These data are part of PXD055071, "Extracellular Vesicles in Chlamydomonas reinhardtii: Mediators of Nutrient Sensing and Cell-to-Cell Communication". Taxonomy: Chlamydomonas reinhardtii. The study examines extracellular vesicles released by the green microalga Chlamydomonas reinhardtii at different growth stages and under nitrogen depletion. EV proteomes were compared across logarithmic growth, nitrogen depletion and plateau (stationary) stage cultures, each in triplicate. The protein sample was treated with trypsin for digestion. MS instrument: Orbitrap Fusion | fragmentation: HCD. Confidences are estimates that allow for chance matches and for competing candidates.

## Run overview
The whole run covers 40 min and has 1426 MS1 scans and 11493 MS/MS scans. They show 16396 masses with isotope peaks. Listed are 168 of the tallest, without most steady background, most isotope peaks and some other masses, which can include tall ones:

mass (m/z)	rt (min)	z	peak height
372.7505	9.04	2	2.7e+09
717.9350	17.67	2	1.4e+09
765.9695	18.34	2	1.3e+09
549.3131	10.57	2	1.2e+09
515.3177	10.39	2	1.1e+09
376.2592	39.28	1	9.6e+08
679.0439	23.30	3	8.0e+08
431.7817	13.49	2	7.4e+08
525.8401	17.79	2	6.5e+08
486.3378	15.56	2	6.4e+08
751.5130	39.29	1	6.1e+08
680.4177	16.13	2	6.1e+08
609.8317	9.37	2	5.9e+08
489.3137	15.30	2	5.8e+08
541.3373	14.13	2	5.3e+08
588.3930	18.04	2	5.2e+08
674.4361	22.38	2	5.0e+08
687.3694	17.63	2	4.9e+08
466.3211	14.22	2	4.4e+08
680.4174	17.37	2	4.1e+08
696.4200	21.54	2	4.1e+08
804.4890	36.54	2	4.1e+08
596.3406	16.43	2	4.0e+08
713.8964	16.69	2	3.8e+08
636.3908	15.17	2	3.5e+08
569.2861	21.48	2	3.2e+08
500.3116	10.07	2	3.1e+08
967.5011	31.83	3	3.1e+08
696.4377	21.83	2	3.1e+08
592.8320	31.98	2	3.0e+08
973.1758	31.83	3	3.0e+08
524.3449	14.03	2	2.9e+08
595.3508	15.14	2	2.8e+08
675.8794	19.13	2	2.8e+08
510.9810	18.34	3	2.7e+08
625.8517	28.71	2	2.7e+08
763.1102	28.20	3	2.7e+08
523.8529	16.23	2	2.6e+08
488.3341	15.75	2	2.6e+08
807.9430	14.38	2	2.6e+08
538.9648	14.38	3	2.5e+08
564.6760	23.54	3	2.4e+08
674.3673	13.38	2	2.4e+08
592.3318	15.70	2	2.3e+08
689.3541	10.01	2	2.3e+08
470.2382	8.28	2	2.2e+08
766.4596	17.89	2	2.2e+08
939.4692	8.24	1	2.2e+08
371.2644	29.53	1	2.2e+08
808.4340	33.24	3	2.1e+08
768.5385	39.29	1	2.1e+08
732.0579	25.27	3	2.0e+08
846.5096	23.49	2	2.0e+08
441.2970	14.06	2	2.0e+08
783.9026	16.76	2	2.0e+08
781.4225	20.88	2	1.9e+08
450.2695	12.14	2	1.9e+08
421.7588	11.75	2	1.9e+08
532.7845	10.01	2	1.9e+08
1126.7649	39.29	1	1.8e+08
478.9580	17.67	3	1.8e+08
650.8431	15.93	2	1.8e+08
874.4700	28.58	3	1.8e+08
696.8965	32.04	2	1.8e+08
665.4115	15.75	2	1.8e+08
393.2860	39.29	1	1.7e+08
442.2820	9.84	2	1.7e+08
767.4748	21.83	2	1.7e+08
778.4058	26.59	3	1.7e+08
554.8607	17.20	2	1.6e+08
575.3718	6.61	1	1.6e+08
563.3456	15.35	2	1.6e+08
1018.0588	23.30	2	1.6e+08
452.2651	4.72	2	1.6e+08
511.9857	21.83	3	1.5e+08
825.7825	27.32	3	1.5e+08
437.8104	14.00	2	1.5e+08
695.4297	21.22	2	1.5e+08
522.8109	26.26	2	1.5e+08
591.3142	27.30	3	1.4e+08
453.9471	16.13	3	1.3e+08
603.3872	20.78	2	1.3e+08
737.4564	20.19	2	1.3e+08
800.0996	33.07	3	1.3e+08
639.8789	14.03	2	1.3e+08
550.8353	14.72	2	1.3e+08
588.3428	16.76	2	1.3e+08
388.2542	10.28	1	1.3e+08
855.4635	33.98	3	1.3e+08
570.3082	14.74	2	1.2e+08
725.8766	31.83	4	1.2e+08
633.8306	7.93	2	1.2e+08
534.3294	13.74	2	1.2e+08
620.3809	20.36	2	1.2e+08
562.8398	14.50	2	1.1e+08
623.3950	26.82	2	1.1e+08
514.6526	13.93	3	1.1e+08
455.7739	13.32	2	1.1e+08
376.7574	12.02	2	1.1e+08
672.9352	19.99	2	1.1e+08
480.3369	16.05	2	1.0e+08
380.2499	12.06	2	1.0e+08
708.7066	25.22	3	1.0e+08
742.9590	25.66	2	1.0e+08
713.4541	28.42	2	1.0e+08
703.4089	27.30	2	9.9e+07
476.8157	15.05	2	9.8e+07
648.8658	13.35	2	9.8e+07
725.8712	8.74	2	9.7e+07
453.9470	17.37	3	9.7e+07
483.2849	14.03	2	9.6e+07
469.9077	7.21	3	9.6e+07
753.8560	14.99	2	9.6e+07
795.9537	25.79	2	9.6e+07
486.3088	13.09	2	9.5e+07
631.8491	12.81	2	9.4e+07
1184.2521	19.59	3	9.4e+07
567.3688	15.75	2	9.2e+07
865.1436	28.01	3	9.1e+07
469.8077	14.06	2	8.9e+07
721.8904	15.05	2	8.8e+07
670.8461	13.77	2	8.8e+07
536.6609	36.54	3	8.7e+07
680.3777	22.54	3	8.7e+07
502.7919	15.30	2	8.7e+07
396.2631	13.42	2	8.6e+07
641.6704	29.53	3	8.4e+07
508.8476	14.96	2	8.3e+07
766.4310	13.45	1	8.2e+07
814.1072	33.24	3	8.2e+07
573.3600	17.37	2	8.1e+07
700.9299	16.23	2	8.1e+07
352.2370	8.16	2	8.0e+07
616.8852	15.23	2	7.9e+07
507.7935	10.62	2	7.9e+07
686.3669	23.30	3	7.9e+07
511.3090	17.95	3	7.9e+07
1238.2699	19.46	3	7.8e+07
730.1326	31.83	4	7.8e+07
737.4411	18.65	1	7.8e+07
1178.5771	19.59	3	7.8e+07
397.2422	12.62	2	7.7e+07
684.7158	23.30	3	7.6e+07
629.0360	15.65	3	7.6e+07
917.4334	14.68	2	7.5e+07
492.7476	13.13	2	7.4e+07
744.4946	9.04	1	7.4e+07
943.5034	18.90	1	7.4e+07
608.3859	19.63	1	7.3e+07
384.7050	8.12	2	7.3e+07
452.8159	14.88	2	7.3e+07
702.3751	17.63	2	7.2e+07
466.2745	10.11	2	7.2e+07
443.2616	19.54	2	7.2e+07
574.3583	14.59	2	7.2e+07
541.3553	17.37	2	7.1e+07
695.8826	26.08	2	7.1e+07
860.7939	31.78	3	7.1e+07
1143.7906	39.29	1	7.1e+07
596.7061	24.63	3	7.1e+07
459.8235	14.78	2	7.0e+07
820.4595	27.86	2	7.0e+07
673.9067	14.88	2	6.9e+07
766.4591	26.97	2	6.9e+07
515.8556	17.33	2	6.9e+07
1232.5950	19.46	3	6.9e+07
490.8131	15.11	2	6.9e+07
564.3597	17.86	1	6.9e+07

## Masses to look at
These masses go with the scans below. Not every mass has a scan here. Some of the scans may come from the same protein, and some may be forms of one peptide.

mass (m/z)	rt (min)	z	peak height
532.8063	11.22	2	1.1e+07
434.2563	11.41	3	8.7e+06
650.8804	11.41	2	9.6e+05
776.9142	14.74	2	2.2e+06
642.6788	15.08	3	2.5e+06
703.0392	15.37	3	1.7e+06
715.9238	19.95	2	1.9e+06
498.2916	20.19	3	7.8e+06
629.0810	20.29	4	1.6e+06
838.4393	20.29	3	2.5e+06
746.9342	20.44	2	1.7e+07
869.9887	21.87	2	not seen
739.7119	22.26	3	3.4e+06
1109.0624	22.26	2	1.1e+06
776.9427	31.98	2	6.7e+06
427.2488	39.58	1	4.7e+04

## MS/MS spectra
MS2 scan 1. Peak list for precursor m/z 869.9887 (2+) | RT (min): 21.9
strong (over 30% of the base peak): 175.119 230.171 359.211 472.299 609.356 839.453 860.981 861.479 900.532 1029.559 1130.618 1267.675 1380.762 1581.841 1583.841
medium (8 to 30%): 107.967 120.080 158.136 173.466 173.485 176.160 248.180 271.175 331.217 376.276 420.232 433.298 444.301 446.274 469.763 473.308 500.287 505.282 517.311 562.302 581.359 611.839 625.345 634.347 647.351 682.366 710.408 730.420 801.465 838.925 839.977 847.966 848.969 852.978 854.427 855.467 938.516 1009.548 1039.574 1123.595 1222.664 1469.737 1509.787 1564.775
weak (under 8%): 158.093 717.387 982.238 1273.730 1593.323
Candidate: (tmt)-EIHTEVANVASALR
Match probability: 0.99
Runners-up: none close
Source protein: Long-chain-fatty-acid--CoA ligase (CHLRE_13g566650v5, A0A2K3CZB8)
Peak identities:
- 175.119: y1
- 446.274: y4
- 517.311: y5
- 730.420: y7
- 801.465: y8
- 900.532: y9
- 1029.559: y10
- 1130.618: y11
- 1267.675: y12
- 634.347: y12(2+)
- 1380.762: y13
- 359.211: b1
- 472.299: b2
- 609.356: b3
- 710.408: b4
- 839.453: b5
- 938.516: b6
- 1009.548: b7
- 505.282: b7(2+)
- 1123.595: b8
- 562.302: b8(2+)
- 1222.664: b9
- 611.839: b9(2+)
- 647.351: b10(2+)
- 158.093: y1-17
- 271.175: y2-17
- 500.287: y5-17
- 625.345: y12-18(2+)
- 682.366: b11-17(2+)
- 717.387: b12-18(2+)
- 331.217: a1
- 444.301: a2
- 581.359: a3
- 860.981: parent-18(2+)
- 861.479: parent-17(2+)
- 230.171: whole tag

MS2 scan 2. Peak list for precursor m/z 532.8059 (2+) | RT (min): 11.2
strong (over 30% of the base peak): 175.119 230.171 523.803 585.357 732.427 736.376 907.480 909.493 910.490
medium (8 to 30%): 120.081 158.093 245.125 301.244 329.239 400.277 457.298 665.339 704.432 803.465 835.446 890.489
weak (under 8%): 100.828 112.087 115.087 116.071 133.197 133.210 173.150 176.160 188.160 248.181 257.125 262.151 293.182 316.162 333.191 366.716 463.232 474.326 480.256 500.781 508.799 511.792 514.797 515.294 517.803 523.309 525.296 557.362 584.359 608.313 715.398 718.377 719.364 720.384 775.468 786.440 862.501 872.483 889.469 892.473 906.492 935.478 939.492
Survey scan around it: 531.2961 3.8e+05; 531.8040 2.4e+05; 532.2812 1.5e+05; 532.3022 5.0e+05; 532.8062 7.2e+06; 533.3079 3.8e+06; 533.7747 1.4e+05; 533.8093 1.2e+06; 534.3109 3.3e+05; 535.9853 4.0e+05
Candidate: (tmt)-VAGQFASR
Match probability: 0.99
Runners-up: none close
Source protein: Rhodanese domain-containing protein (CHLRE_01g028950v5, A0A2K3E6L6)
Peak identities:
- 175.119: y1
- 262.151: y2
- 333.191: y3
- 480.256: y4
- 608.313: y5
- 665.339: y6
- 736.376: y7
- 329.239: b1
- 400.277: b2
- 457.298: b3
- 585.357: b4
- 732.427: b5
- 803.465: b6
- 890.489: b7
- 158.093: y1-17
- 245.125: y2-17
- 316.162: y3-17
- 463.232: y4-17
- 715.398: b5-17
- 786.440: b6-17
- 872.483: b7-18
- 301.244: a1
- 557.362: a4
- 704.432: a5
- 775.468: a6
- 862.501: a7
- 523.803: parent-18(2+)
- 257.125: internal-AGQ
- 112.087: R-17 immonium
- 120.081: F immonium
- 230.171: whole tag

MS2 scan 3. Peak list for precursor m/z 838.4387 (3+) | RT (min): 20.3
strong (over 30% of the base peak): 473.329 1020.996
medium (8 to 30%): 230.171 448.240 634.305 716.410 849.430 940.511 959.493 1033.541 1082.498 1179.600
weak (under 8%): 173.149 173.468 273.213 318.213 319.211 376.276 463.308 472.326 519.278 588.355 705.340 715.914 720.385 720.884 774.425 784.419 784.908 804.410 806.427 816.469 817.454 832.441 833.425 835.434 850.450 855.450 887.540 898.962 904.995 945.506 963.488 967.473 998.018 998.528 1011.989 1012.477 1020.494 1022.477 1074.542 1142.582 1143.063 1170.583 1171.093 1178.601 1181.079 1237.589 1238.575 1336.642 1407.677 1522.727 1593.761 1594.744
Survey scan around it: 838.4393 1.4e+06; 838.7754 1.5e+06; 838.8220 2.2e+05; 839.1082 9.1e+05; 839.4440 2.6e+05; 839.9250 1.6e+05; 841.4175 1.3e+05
Candidate: (tmt)-W(diox)ADAVYDK(tmt)EEVEDPK(tmt)
Match probability: 0.90
Runners-up: none close
Source protein: Fungal lipase-type domain-containing protein (CHLRE_09g390615v5, A0A2K3DE56)
Peak identities:
- 376.276: y1
- 473.329: y2
- 588.355: y3
- 816.469: y5
- 945.506: y6
- 1074.542: y7
- 716.410: y8(2+)
- 855.450: y10(2+)
- 904.995: y11(2+)
- 940.511: y12(2+)
- 998.018: y13(2+)
- 1033.541: y14(2+)
- 448.240: b1
- 519.278: b2
- 634.305: b3
- 705.340: b4
- 804.410: b5
- 967.473: b6
- 1082.498: b7
- 720.385: b8(2+)
- 784.908: b9(2+)
- 849.430: b10(2+)
- 898.962: b11(2+)
- 963.488: b12(2+)
- 1020.996: b13(2+)
- 1011.989: b13-18(2+)
- 1012.477: b13-17(2+)
- 832.441: parent-18(3+)
- 230.171: whole tag
- 720.884: b8(2+) isotope

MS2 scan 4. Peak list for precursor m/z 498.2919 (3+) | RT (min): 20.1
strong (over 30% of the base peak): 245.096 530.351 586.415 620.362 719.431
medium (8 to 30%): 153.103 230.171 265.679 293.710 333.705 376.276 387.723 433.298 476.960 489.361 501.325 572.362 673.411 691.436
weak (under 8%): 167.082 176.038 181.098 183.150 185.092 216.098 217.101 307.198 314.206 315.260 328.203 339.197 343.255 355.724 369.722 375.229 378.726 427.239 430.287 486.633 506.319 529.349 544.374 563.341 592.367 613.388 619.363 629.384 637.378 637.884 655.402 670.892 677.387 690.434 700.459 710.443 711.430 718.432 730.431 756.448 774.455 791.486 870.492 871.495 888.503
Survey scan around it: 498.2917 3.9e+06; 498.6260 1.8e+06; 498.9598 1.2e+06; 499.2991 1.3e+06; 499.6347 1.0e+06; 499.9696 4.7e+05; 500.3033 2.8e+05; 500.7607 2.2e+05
Candidate: (tmt)-IYGGVPM(ox)PGK(tmt)
Match probability: 0.99
Runners-up: none close
Source protein: Fungal lipase-type domain-containing protein (CHLRE_09g390615v5, A0A2K3DE56)
Peak identities:
- 376.276: y1
- 433.298: y2
- 530.351: y3
- 265.679: y3(2+)
- 677.387: y4
- 339.197: y4(2+)
- 387.723: y5(2+)
- 343.255: b1
- 506.319: b2
- 563.341: b3
- 620.362: b4
- 719.431: b5
- 613.388: y4-64
- 307.198: y4-64(2+)
- 710.443: y5-64
- 355.724: y5-64(2+)
- 315.260: a1
- 592.367: a4
- 691.436: a5
- 476.960: parent-64(3+)
- 217.101: internal-PM(ox)-28
- 245.096: internal-PM(ox)
- 230.171: whole tag

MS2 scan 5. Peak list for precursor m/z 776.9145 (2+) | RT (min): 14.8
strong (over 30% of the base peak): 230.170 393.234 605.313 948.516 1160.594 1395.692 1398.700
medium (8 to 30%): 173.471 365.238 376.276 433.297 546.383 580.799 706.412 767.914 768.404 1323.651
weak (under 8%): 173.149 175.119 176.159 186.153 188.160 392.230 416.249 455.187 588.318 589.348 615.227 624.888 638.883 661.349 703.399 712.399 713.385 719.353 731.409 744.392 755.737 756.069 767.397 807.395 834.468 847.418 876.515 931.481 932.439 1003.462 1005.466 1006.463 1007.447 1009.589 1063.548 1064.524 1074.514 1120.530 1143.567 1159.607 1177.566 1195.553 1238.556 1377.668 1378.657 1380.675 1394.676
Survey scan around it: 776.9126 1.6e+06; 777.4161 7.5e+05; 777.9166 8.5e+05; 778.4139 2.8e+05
Candidate: (tmt)-YPDNQC(cam)LGK(tmt)
Match probability: 0.99
Runners-up: none close
Source protein: Long-chain-fatty-acid--CoA ligase (CHLRE_13g566650v5, A0A2K3CZB8)
Peak identities:
- 376.276: y1
- 433.297: y2
- 546.383: y3
- 706.412: y4
- 834.468: y5
- 948.516: y6
- 1063.548: y7
- 1160.594: y8
- 580.799: y8(2+)
- 393.234: b1
- 605.313: b3
- 719.353: b4
- 847.418: b5
- 1007.447: b6
- 1120.530: b7
- 931.481: y6-17
- 1143.567: y8-17
- 365.238: a1
- 767.914: parent-18(2+)
- 768.404: parent-17(2+)
- 455.187: internal-PDNQ
- 230.170: whole tag

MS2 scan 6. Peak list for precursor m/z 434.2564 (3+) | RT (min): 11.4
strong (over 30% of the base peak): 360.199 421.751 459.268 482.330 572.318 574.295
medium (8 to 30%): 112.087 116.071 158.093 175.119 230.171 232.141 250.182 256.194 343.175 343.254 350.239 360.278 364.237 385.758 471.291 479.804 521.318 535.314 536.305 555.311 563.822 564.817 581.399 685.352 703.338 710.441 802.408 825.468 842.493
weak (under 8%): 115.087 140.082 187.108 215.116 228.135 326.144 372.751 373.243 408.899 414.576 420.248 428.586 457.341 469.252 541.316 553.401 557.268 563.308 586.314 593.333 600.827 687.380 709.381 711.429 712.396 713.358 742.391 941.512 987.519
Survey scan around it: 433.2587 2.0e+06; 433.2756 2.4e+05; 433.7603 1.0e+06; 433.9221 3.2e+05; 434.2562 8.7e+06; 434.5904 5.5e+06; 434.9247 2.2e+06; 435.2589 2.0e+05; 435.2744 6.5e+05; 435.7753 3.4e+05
Candidate: (tmt)-LRVEDVQGR
Match probability: 0.99
Runners-up: none close
Source protein: Small ribosomal subunit protein eS1 (CHLREDRAFT_168484, A8HS48)
Peak identities:
- 175.119: y1
- 232.141: y2
- 360.199: y3
- 459.268: y4
- 574.295: y5
- 703.338: y6
- 802.408: y7
- 343.254: b1
- 250.182: b2(2+)
- 364.237: b4(2+)
- 842.493: b5
- 421.751: b5(2+)
- 535.314: b7(2+)
- 563.822: b8(2+)
- 158.093: y1-17
- 215.116: y2-17
- 343.175: y3-17
- 557.268: y5-17
- 482.330: b2-17
- 581.399: b3-17
- 710.441: b4-17
- 825.468: b5-17
- 555.311: b8-17(2+)
- 228.135: internal-VQ
- 112.087: R-17 immonium
- 230.171: whole tag

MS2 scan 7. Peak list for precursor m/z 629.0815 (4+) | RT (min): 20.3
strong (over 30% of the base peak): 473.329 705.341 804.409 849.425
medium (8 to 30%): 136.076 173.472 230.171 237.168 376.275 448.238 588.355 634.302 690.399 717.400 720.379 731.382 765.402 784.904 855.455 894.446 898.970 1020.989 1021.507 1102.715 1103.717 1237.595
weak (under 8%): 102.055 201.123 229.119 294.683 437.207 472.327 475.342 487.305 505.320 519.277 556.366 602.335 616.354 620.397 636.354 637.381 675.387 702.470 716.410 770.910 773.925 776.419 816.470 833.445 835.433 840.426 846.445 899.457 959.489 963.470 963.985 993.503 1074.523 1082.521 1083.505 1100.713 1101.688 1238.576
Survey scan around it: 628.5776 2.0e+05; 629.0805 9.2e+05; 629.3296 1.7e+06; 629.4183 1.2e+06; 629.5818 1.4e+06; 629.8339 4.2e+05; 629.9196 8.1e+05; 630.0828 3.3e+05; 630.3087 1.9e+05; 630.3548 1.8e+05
Same neutral mass as scan 3, in a different charge state and at about the same time. Recurring here: that scan's b12(2+), b13(2+), y1, y2, y3, y5, y8(2+) and y10(2+).
Candidate: (tmt)-W(diox)ADAVYDK(tmt)EEVEDPK(tmt)
Match probability: 0.90
Runners-up: none close
Source protein: Fungal lipase-type domain-containing protein (CHLRE_09g390615v5, A0A2K3DE56)
Peak identities:
- 376.275: y1
- 473.329: y2
- 237.168: y2(2+)
- 588.355: y3
- 294.683: y3(2+)
- 717.400: y4
- 816.470: y5
- 716.410: y8(2+)
- 773.925: y9(2+)
- 855.455: y10(2+)
- 448.238: b1
- 519.277: b2
- 634.302: b3
- 705.341: b4
- 804.409: b5
- 720.379: b8(2+)
- 784.904: b9(2+)
- 849.425: b10(2+)
- 898.970: b11(2+)
- 963.470: b12(2+)
- 1020.989: b13(2+)
- 765.402: y9-17(2+)
- 846.445: y10-18(2+)
- 840.426: b10-18(2+)
- 776.419: a5
- 201.123: internal-EV-28
- 229.119: internal-EV
- 487.305: internal-K(tmt)E
- 602.335: internal-DK(tmt)E
- 616.354: internal-K(tmt)EE
- 636.354: internal-YDK(tmt)
- 731.382: internal-DK(tmt)EE
- 102.055: E immonium
- 136.076: Y immonium
- 230.171: whole tag

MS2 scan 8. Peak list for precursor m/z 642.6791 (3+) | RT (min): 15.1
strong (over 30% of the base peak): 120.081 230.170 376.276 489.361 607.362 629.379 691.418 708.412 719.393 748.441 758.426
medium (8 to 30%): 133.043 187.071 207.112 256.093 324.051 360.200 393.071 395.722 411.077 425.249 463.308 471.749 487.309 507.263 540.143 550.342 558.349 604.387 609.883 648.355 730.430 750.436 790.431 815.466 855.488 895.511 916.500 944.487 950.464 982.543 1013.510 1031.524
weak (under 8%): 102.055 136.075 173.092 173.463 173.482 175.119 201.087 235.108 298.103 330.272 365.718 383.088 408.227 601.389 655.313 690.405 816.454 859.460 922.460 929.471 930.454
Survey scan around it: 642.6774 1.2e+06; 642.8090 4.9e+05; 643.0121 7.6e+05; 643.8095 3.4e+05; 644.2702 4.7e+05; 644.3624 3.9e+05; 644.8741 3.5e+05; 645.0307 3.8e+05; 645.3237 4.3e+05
Candidate: K(tmt)EAAEGESFGSDLK(tmt)
Match probability: 0.98
Runners-up: none close
Source protein: Fungal lipase-type domain-containing protein (CHLRE_09g390615v5, A0A2K3DE56)
Peak identities:
- 376.276: y1
- 489.361: y2
- 604.387: y3
- 691.418: y4
- 748.441: y5
- 895.511: y6
- 982.543: y7
- 487.309: b2
- 558.349: b3
- 629.379: b4
- 758.426: b5
- 408.227: b6(2+)
- 944.487: b7
- 1031.524: b8
- 730.430: y5-18
- 365.718: y5-18(2+)
- 1013.510: b8-18
- 507.263: b8-18(2+)
- 330.272: a1
- 601.389: a4
- 916.500: a7
- 173.092: internal-EA-28
- 187.071: internal-EG
- 201.087: internal-EA
- 207.112: internal-SF-28
- 235.108: internal-SF
- 102.055: E immonium
- 120.081: F immonium
- 230.170: whole tag

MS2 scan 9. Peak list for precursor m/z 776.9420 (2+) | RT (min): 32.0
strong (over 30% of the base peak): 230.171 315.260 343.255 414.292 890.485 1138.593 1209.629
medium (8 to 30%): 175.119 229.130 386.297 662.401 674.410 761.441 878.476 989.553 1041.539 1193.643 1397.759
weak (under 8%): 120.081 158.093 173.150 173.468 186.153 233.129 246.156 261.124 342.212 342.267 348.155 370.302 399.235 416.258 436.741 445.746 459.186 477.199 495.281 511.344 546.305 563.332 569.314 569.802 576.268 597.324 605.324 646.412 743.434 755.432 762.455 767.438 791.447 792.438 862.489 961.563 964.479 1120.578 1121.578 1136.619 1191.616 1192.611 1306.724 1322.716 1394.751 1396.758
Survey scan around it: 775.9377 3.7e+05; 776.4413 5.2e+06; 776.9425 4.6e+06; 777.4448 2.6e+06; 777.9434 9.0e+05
Candidate: (tmt)-LAPYSEVFGLAR at M+1
Match probability: 0.99
Runners-up: none close
Source protein: Chlorophyll a-b binding protein CP29 (Lhcb4, Q93WD2)
Peak identities:
- 175.119: y1
- 246.156: y2
- 416.258: y4
- 563.332: y5
- 662.401: y6
- 791.447: y7
- 878.476: y8
- 1041.539: y9
- 1138.593: y10
- 569.802: y10(2+)
- 1209.629: y11
- 605.324: y11(2+)
- 343.255: b1
- 414.292: b2
- 511.344: b3
- 674.410: b4
- 761.441: b5
- 890.485: b6
- 989.553: b7
- 1136.619: b8
- 1193.643: b9
- 1306.724: b10
- 158.093: y1-17
- 229.130: y2-17
- 342.212: y3-17
- 399.235: y4-17
- 546.305: y5-17
- 1120.578: y10-18
- 1191.616: y11-18
- 1192.611: y11-17
- 743.434: b5-18
- 315.260: a1
- 386.297: a2
- 646.412: a4
- 862.489: a6
- 961.563: a7
- 767.438: parent-18(2+)
- 233.129: internal-PY-28
- 261.124: internal-PY
- 348.155: internal-PYS
- 477.199: internal-PYSE
- 576.268: internal-PYSEV
- 120.081: F immonium
- 230.171: whole tag
- 1121.578: y10-18 isotope

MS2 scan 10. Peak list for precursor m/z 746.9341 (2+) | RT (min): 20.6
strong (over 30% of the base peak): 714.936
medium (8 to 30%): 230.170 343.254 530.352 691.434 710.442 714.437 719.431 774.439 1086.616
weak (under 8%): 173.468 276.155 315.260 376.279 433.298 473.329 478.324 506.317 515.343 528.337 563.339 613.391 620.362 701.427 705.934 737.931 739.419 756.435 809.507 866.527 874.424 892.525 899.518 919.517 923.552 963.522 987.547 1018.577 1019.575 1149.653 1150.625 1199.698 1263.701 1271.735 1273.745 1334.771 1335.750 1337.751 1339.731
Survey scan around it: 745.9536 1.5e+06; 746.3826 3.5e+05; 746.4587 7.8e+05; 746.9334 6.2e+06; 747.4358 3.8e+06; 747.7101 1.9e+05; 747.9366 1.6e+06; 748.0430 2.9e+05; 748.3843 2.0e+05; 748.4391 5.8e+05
The same neutral mass as scan 4, in a different charge state and at about the same time. The peaks in common include scan 4's b1, b2, b3, b4, b5, y1, y2 and y3.
Candidate: (tmt)-IYGGVPM(ox)PGK(tmt)
Match probability: 0.99
Runners-up: none close
Source protein: Fungal lipase-type domain-containing protein (CHLRE_09g390615v5, A0A2K3DE56)
Peak identities:
- 376.279: y1
- 433.298: y2
- 530.352: y3
- 774.439: y5
- 987.547: y8
- 1150.625: y9
- 343.254: b1
- 506.317: b2
- 563.339: b3
- 620.362: b4
- 719.431: b5
- 963.522: b7
- 613.391: y4-64
- 710.442: y5-64
- 809.507: y6-64
- 866.527: y7-64
- 923.552: y8-64
- 1086.616: y9-64
- 701.427: b5-18
- 899.518: b7-64
- 315.260: a1
- 478.324: a2
- 691.434: a5
- 714.936: parent-64(2+)
- 737.931: parent-18(2+)
- 230.170: whole tag

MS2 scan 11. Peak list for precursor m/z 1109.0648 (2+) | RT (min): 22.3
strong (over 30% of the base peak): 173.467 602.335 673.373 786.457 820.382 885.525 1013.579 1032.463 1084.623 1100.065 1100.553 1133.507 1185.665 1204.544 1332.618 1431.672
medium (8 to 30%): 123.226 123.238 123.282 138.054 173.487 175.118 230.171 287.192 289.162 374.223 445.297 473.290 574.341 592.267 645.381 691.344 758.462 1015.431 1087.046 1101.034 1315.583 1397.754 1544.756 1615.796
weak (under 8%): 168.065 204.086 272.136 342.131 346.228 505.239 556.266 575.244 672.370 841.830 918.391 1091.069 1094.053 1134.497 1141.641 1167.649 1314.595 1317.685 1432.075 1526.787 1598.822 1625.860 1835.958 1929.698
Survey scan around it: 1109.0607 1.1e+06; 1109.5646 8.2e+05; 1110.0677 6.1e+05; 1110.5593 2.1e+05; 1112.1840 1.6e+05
Candidate: (tmt)-GSVEAIVQATPDEVSSENR
Match probability: 0.99
Runners-up: none close
Source protein: Chlorophyll a-b binding protein CP29 (Lhcb4, Q93WD2)
Peak identities:
- 175.118: y1
- 289.162: y2
- 505.239: y4
- 592.267: y5
- 691.344: y6
- 820.382: y7
- 1032.463: y9
- 1133.507: y10
- 1204.544: y11
- 1332.618: y12
- 1431.672: y13
- 1544.756: y14
- 1615.796: y15
- 287.192: b1
- 374.223: b2
- 473.290: b3
- 602.335: b4
- 673.373: b5
- 786.457: b6
- 885.525: b7
- 1013.579: b8
- 1084.623: b9
- 1185.665: b10
- 1397.754: b12
- 1526.787: b13
- 1625.860: b14
- 272.136: y2-17
- 575.244: y5-17
- 918.391: y8-17
- 1015.431: y9-17
- 1314.595: y12-18
- 1315.583: y12-17
- 1167.649: b10-18
- 346.228: a2
- 445.297: a3
- 574.341: a4
- 645.381: a5
- 758.462: a6
- 1100.065: parent-18(2+)
- 1100.553: parent-17(2+)
- 342.131: internal-PDE
- 230.171: whole tag

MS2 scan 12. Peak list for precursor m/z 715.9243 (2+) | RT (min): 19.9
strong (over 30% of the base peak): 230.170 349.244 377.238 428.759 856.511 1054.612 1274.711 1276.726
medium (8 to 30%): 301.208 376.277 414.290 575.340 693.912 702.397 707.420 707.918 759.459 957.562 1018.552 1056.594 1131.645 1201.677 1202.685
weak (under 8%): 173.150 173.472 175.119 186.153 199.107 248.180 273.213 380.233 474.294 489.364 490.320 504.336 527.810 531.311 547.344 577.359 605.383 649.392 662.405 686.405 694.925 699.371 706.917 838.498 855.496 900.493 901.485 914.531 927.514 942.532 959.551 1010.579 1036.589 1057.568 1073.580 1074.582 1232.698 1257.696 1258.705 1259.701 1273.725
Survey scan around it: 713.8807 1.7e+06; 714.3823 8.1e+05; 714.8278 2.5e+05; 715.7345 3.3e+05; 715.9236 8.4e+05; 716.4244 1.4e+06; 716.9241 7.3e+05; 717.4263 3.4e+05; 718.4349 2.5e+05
Candidate: (tmt)-FPTPPGTQK(tmt)
Match probability: 0.99
Runners-up: none close
Source protein: Chlorophyll a-b binding protein CP29 (Lhcb4, Q93WD2)
Peak identities:
- 376.277: y1
- 504.336: y2
- 605.383: y3
- 662.405: y4
- 759.459: y5
- 380.233: y5(2+)
- 856.511: y6
- 428.759: y6(2+)
- 957.562: y7
- 1054.612: y8
- 527.810: y8(2+)
- 377.238: b1
- 474.294: b2
- 575.340: b3
- 927.514: b7
- 838.498: y6-18
- 349.244: a1
- 547.344: a3
- 706.917: parent-18(2+)
- 199.107: internal-PT
- 230.170: whole tag
- 707.420: parent-18(2+) isotope
- 707.918: parent-18(2+) 2nd isotope

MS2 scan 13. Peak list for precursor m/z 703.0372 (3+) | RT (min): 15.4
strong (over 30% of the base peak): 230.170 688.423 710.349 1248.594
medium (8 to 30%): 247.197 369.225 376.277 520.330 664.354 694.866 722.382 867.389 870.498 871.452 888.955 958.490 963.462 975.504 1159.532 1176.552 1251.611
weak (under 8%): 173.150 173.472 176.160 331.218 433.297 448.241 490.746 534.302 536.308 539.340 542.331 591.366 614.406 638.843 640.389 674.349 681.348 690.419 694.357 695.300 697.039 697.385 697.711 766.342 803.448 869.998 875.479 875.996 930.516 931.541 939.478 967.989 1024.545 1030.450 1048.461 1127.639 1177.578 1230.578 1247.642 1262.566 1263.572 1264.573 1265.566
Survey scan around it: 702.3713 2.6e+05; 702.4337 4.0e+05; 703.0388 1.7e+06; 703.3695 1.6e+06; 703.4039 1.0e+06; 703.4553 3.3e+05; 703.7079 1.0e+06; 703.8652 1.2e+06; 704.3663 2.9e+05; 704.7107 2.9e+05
Candidate: (tmt)-TFGEC(cam)RPQVDPASGK(tmt)
Match probability: 0.98
Runners-up: none close
Source protein: serine--tRNA ligase (CHLRE_03g189400v5, A8IRT6)
Peak identities:
- 376.277: y1
- 433.297: y2
- 520.330: y3
- 591.366: y4
- 688.423: y5
- 803.448: y6
- 1127.639: y9
- 722.382: y11(2+)
- 888.955: y14(2+)
- 331.218: b1
- 664.354: b4
- 490.746: b6(2+)
- 710.349: b10(2+)
- 963.462: b6-17
- 697.039: parent-18(3+)
- 230.170: whole tag

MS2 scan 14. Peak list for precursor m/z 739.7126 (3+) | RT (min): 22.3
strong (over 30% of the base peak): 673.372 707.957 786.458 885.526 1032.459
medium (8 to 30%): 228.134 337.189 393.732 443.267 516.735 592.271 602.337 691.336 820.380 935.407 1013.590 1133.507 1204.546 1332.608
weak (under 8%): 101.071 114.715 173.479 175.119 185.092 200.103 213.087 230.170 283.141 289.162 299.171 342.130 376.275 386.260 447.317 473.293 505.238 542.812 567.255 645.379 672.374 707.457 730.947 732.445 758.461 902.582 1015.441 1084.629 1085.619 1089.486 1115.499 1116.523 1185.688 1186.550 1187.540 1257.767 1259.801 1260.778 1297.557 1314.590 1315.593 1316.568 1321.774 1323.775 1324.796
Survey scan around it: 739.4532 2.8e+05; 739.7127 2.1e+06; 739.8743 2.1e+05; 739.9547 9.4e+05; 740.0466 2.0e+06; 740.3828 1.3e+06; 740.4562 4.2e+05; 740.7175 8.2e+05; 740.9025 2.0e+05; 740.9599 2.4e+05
Same neutral mass as scan 11, in a different charge state and at about the same time. Shared peaks include scan 11's y4, y5, y6, y7, y9, y10, y11 and y12.
Candidate: (tmt)-GSVEAIVQATPDEVSSENR
Match probability: 0.99
Runners-up: none close
Source protein: Chlorophyll a-b binding protein CP29 (Lhcb4, Q93WD2)
Peak identities:
- 175.119: y1
- 289.162: y2
- 505.238: y4
- 592.271: y5
- 691.336: y6
- 820.380: y7
- 935.407: y8
- 1032.459: y9
- 516.735: y9(2+)
- 1133.507: y10
- 567.255: y10(2+)
- 1204.546: y11
- 1332.608: y12
- 473.293: b3
- 602.337: b4
- 673.372: b5
- 786.458: b6
- 885.526: b7
- 1013.590: b8
- 1084.629: b9
- 1015.441: y9-17
- 1115.499: y10-18
- 1314.590: y12-18
- 1315.593: y12-17
- 645.379: a5
- 758.461: a6
- 185.092: internal-PD-28
- 200.103: internal-QA
- 213.087: internal-PD
- 228.134: internal-VQ
- 299.171: internal-VQA
- 342.130: internal-PDE
- 101.071: Q immonium
- 230.170: whole tag

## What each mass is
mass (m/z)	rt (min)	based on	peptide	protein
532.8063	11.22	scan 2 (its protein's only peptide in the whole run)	(tmt)-VAGQFASR	Rhodanese domain-containing protein (A0A2K3E6L6) (rests on one peptide)
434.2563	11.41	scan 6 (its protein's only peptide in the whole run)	(tmt)-LRVEDVQGR	CHLREDRAFT_168484 (rests on one peptide)
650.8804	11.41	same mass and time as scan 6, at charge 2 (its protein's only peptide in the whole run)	(tmt)-LRVEDVQGR	CHLREDRAFT_168484 (rests on one peptide)
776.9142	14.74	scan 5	(tmt)-YPDNQC(cam)LGK(tmt)	Long-chain-fatty-acid--CoA ligase (A0A2K3CZB8)
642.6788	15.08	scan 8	K(tmt)EAAEGESFGSDLK(tmt)	Fungal lipase-type domain-containing protein (A0A2K3DE56)
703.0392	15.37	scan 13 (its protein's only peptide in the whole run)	(tmt)-TFGEC(cam)RPQVDPASGK(tmt)	serine--tRNA ligase (A8IRT6) (rests on one peptide)
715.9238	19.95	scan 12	(tmt)-FPTPPGTQK(tmt)	Lhcb4
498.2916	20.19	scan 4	(tmt)-IYGGVPM(ox)PGK(tmt)	Fungal lipase-type domain-containing protein (A0A2K3DE56)
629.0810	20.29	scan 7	(tmt)-W(diox)ADAVYDK(tmt)EEVEDPK(tmt)	Fungal lipase-type domain-containing protein (A0A2K3DE56)
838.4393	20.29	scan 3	(tmt)-W(diox)ADAVYDK(tmt)EEVEDPK(tmt)	Fungal lipase-type domain-containing protein (A0A2K3DE56)
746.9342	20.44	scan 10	(tmt)-IYGGVPM(ox)PGK(tmt)	Fungal lipase-type domain-containing protein (A0A2K3DE56)
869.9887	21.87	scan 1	(tmt)-EIHTEVANVASALR	Long-chain-fatty-acid--CoA ligase (A0A2K3CZB8)
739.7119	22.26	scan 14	(tmt)-GSVEAIVQATPDEVSSENR	Lhcb4
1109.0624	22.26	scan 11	(tmt)-GSVEAIVQATPDEVSSENR	Lhcb4
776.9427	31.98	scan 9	(tmt)-LAPYSEVFGLAR at M+1	Lhcb4
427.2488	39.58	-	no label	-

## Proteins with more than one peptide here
- Scans 1 and 5: 2 peptides of Long-chain-fatty-acid--CoA ligase (CHLRE_13g566650v5, A0A2K3CZB8). These scans cover residues 58-66 and 85-98 of its 672 residues.
- Scans 3, 4, 7, 8 and 10: 3 peptides of Fungal lipase-type domain-containing protein (CHLRE_09g390615v5, A0A2K3DE56). These scans cover residues 25-38, 134-148 and 283-292 of its 483 residues.
- Scans 9, 11, 12 and 14: 3 peptides of Chlorophyll a-b binding protein CP29 (Lhcb4, Q93WD2). These scans cover residues 5-13 and 102-132 of its 280 residues.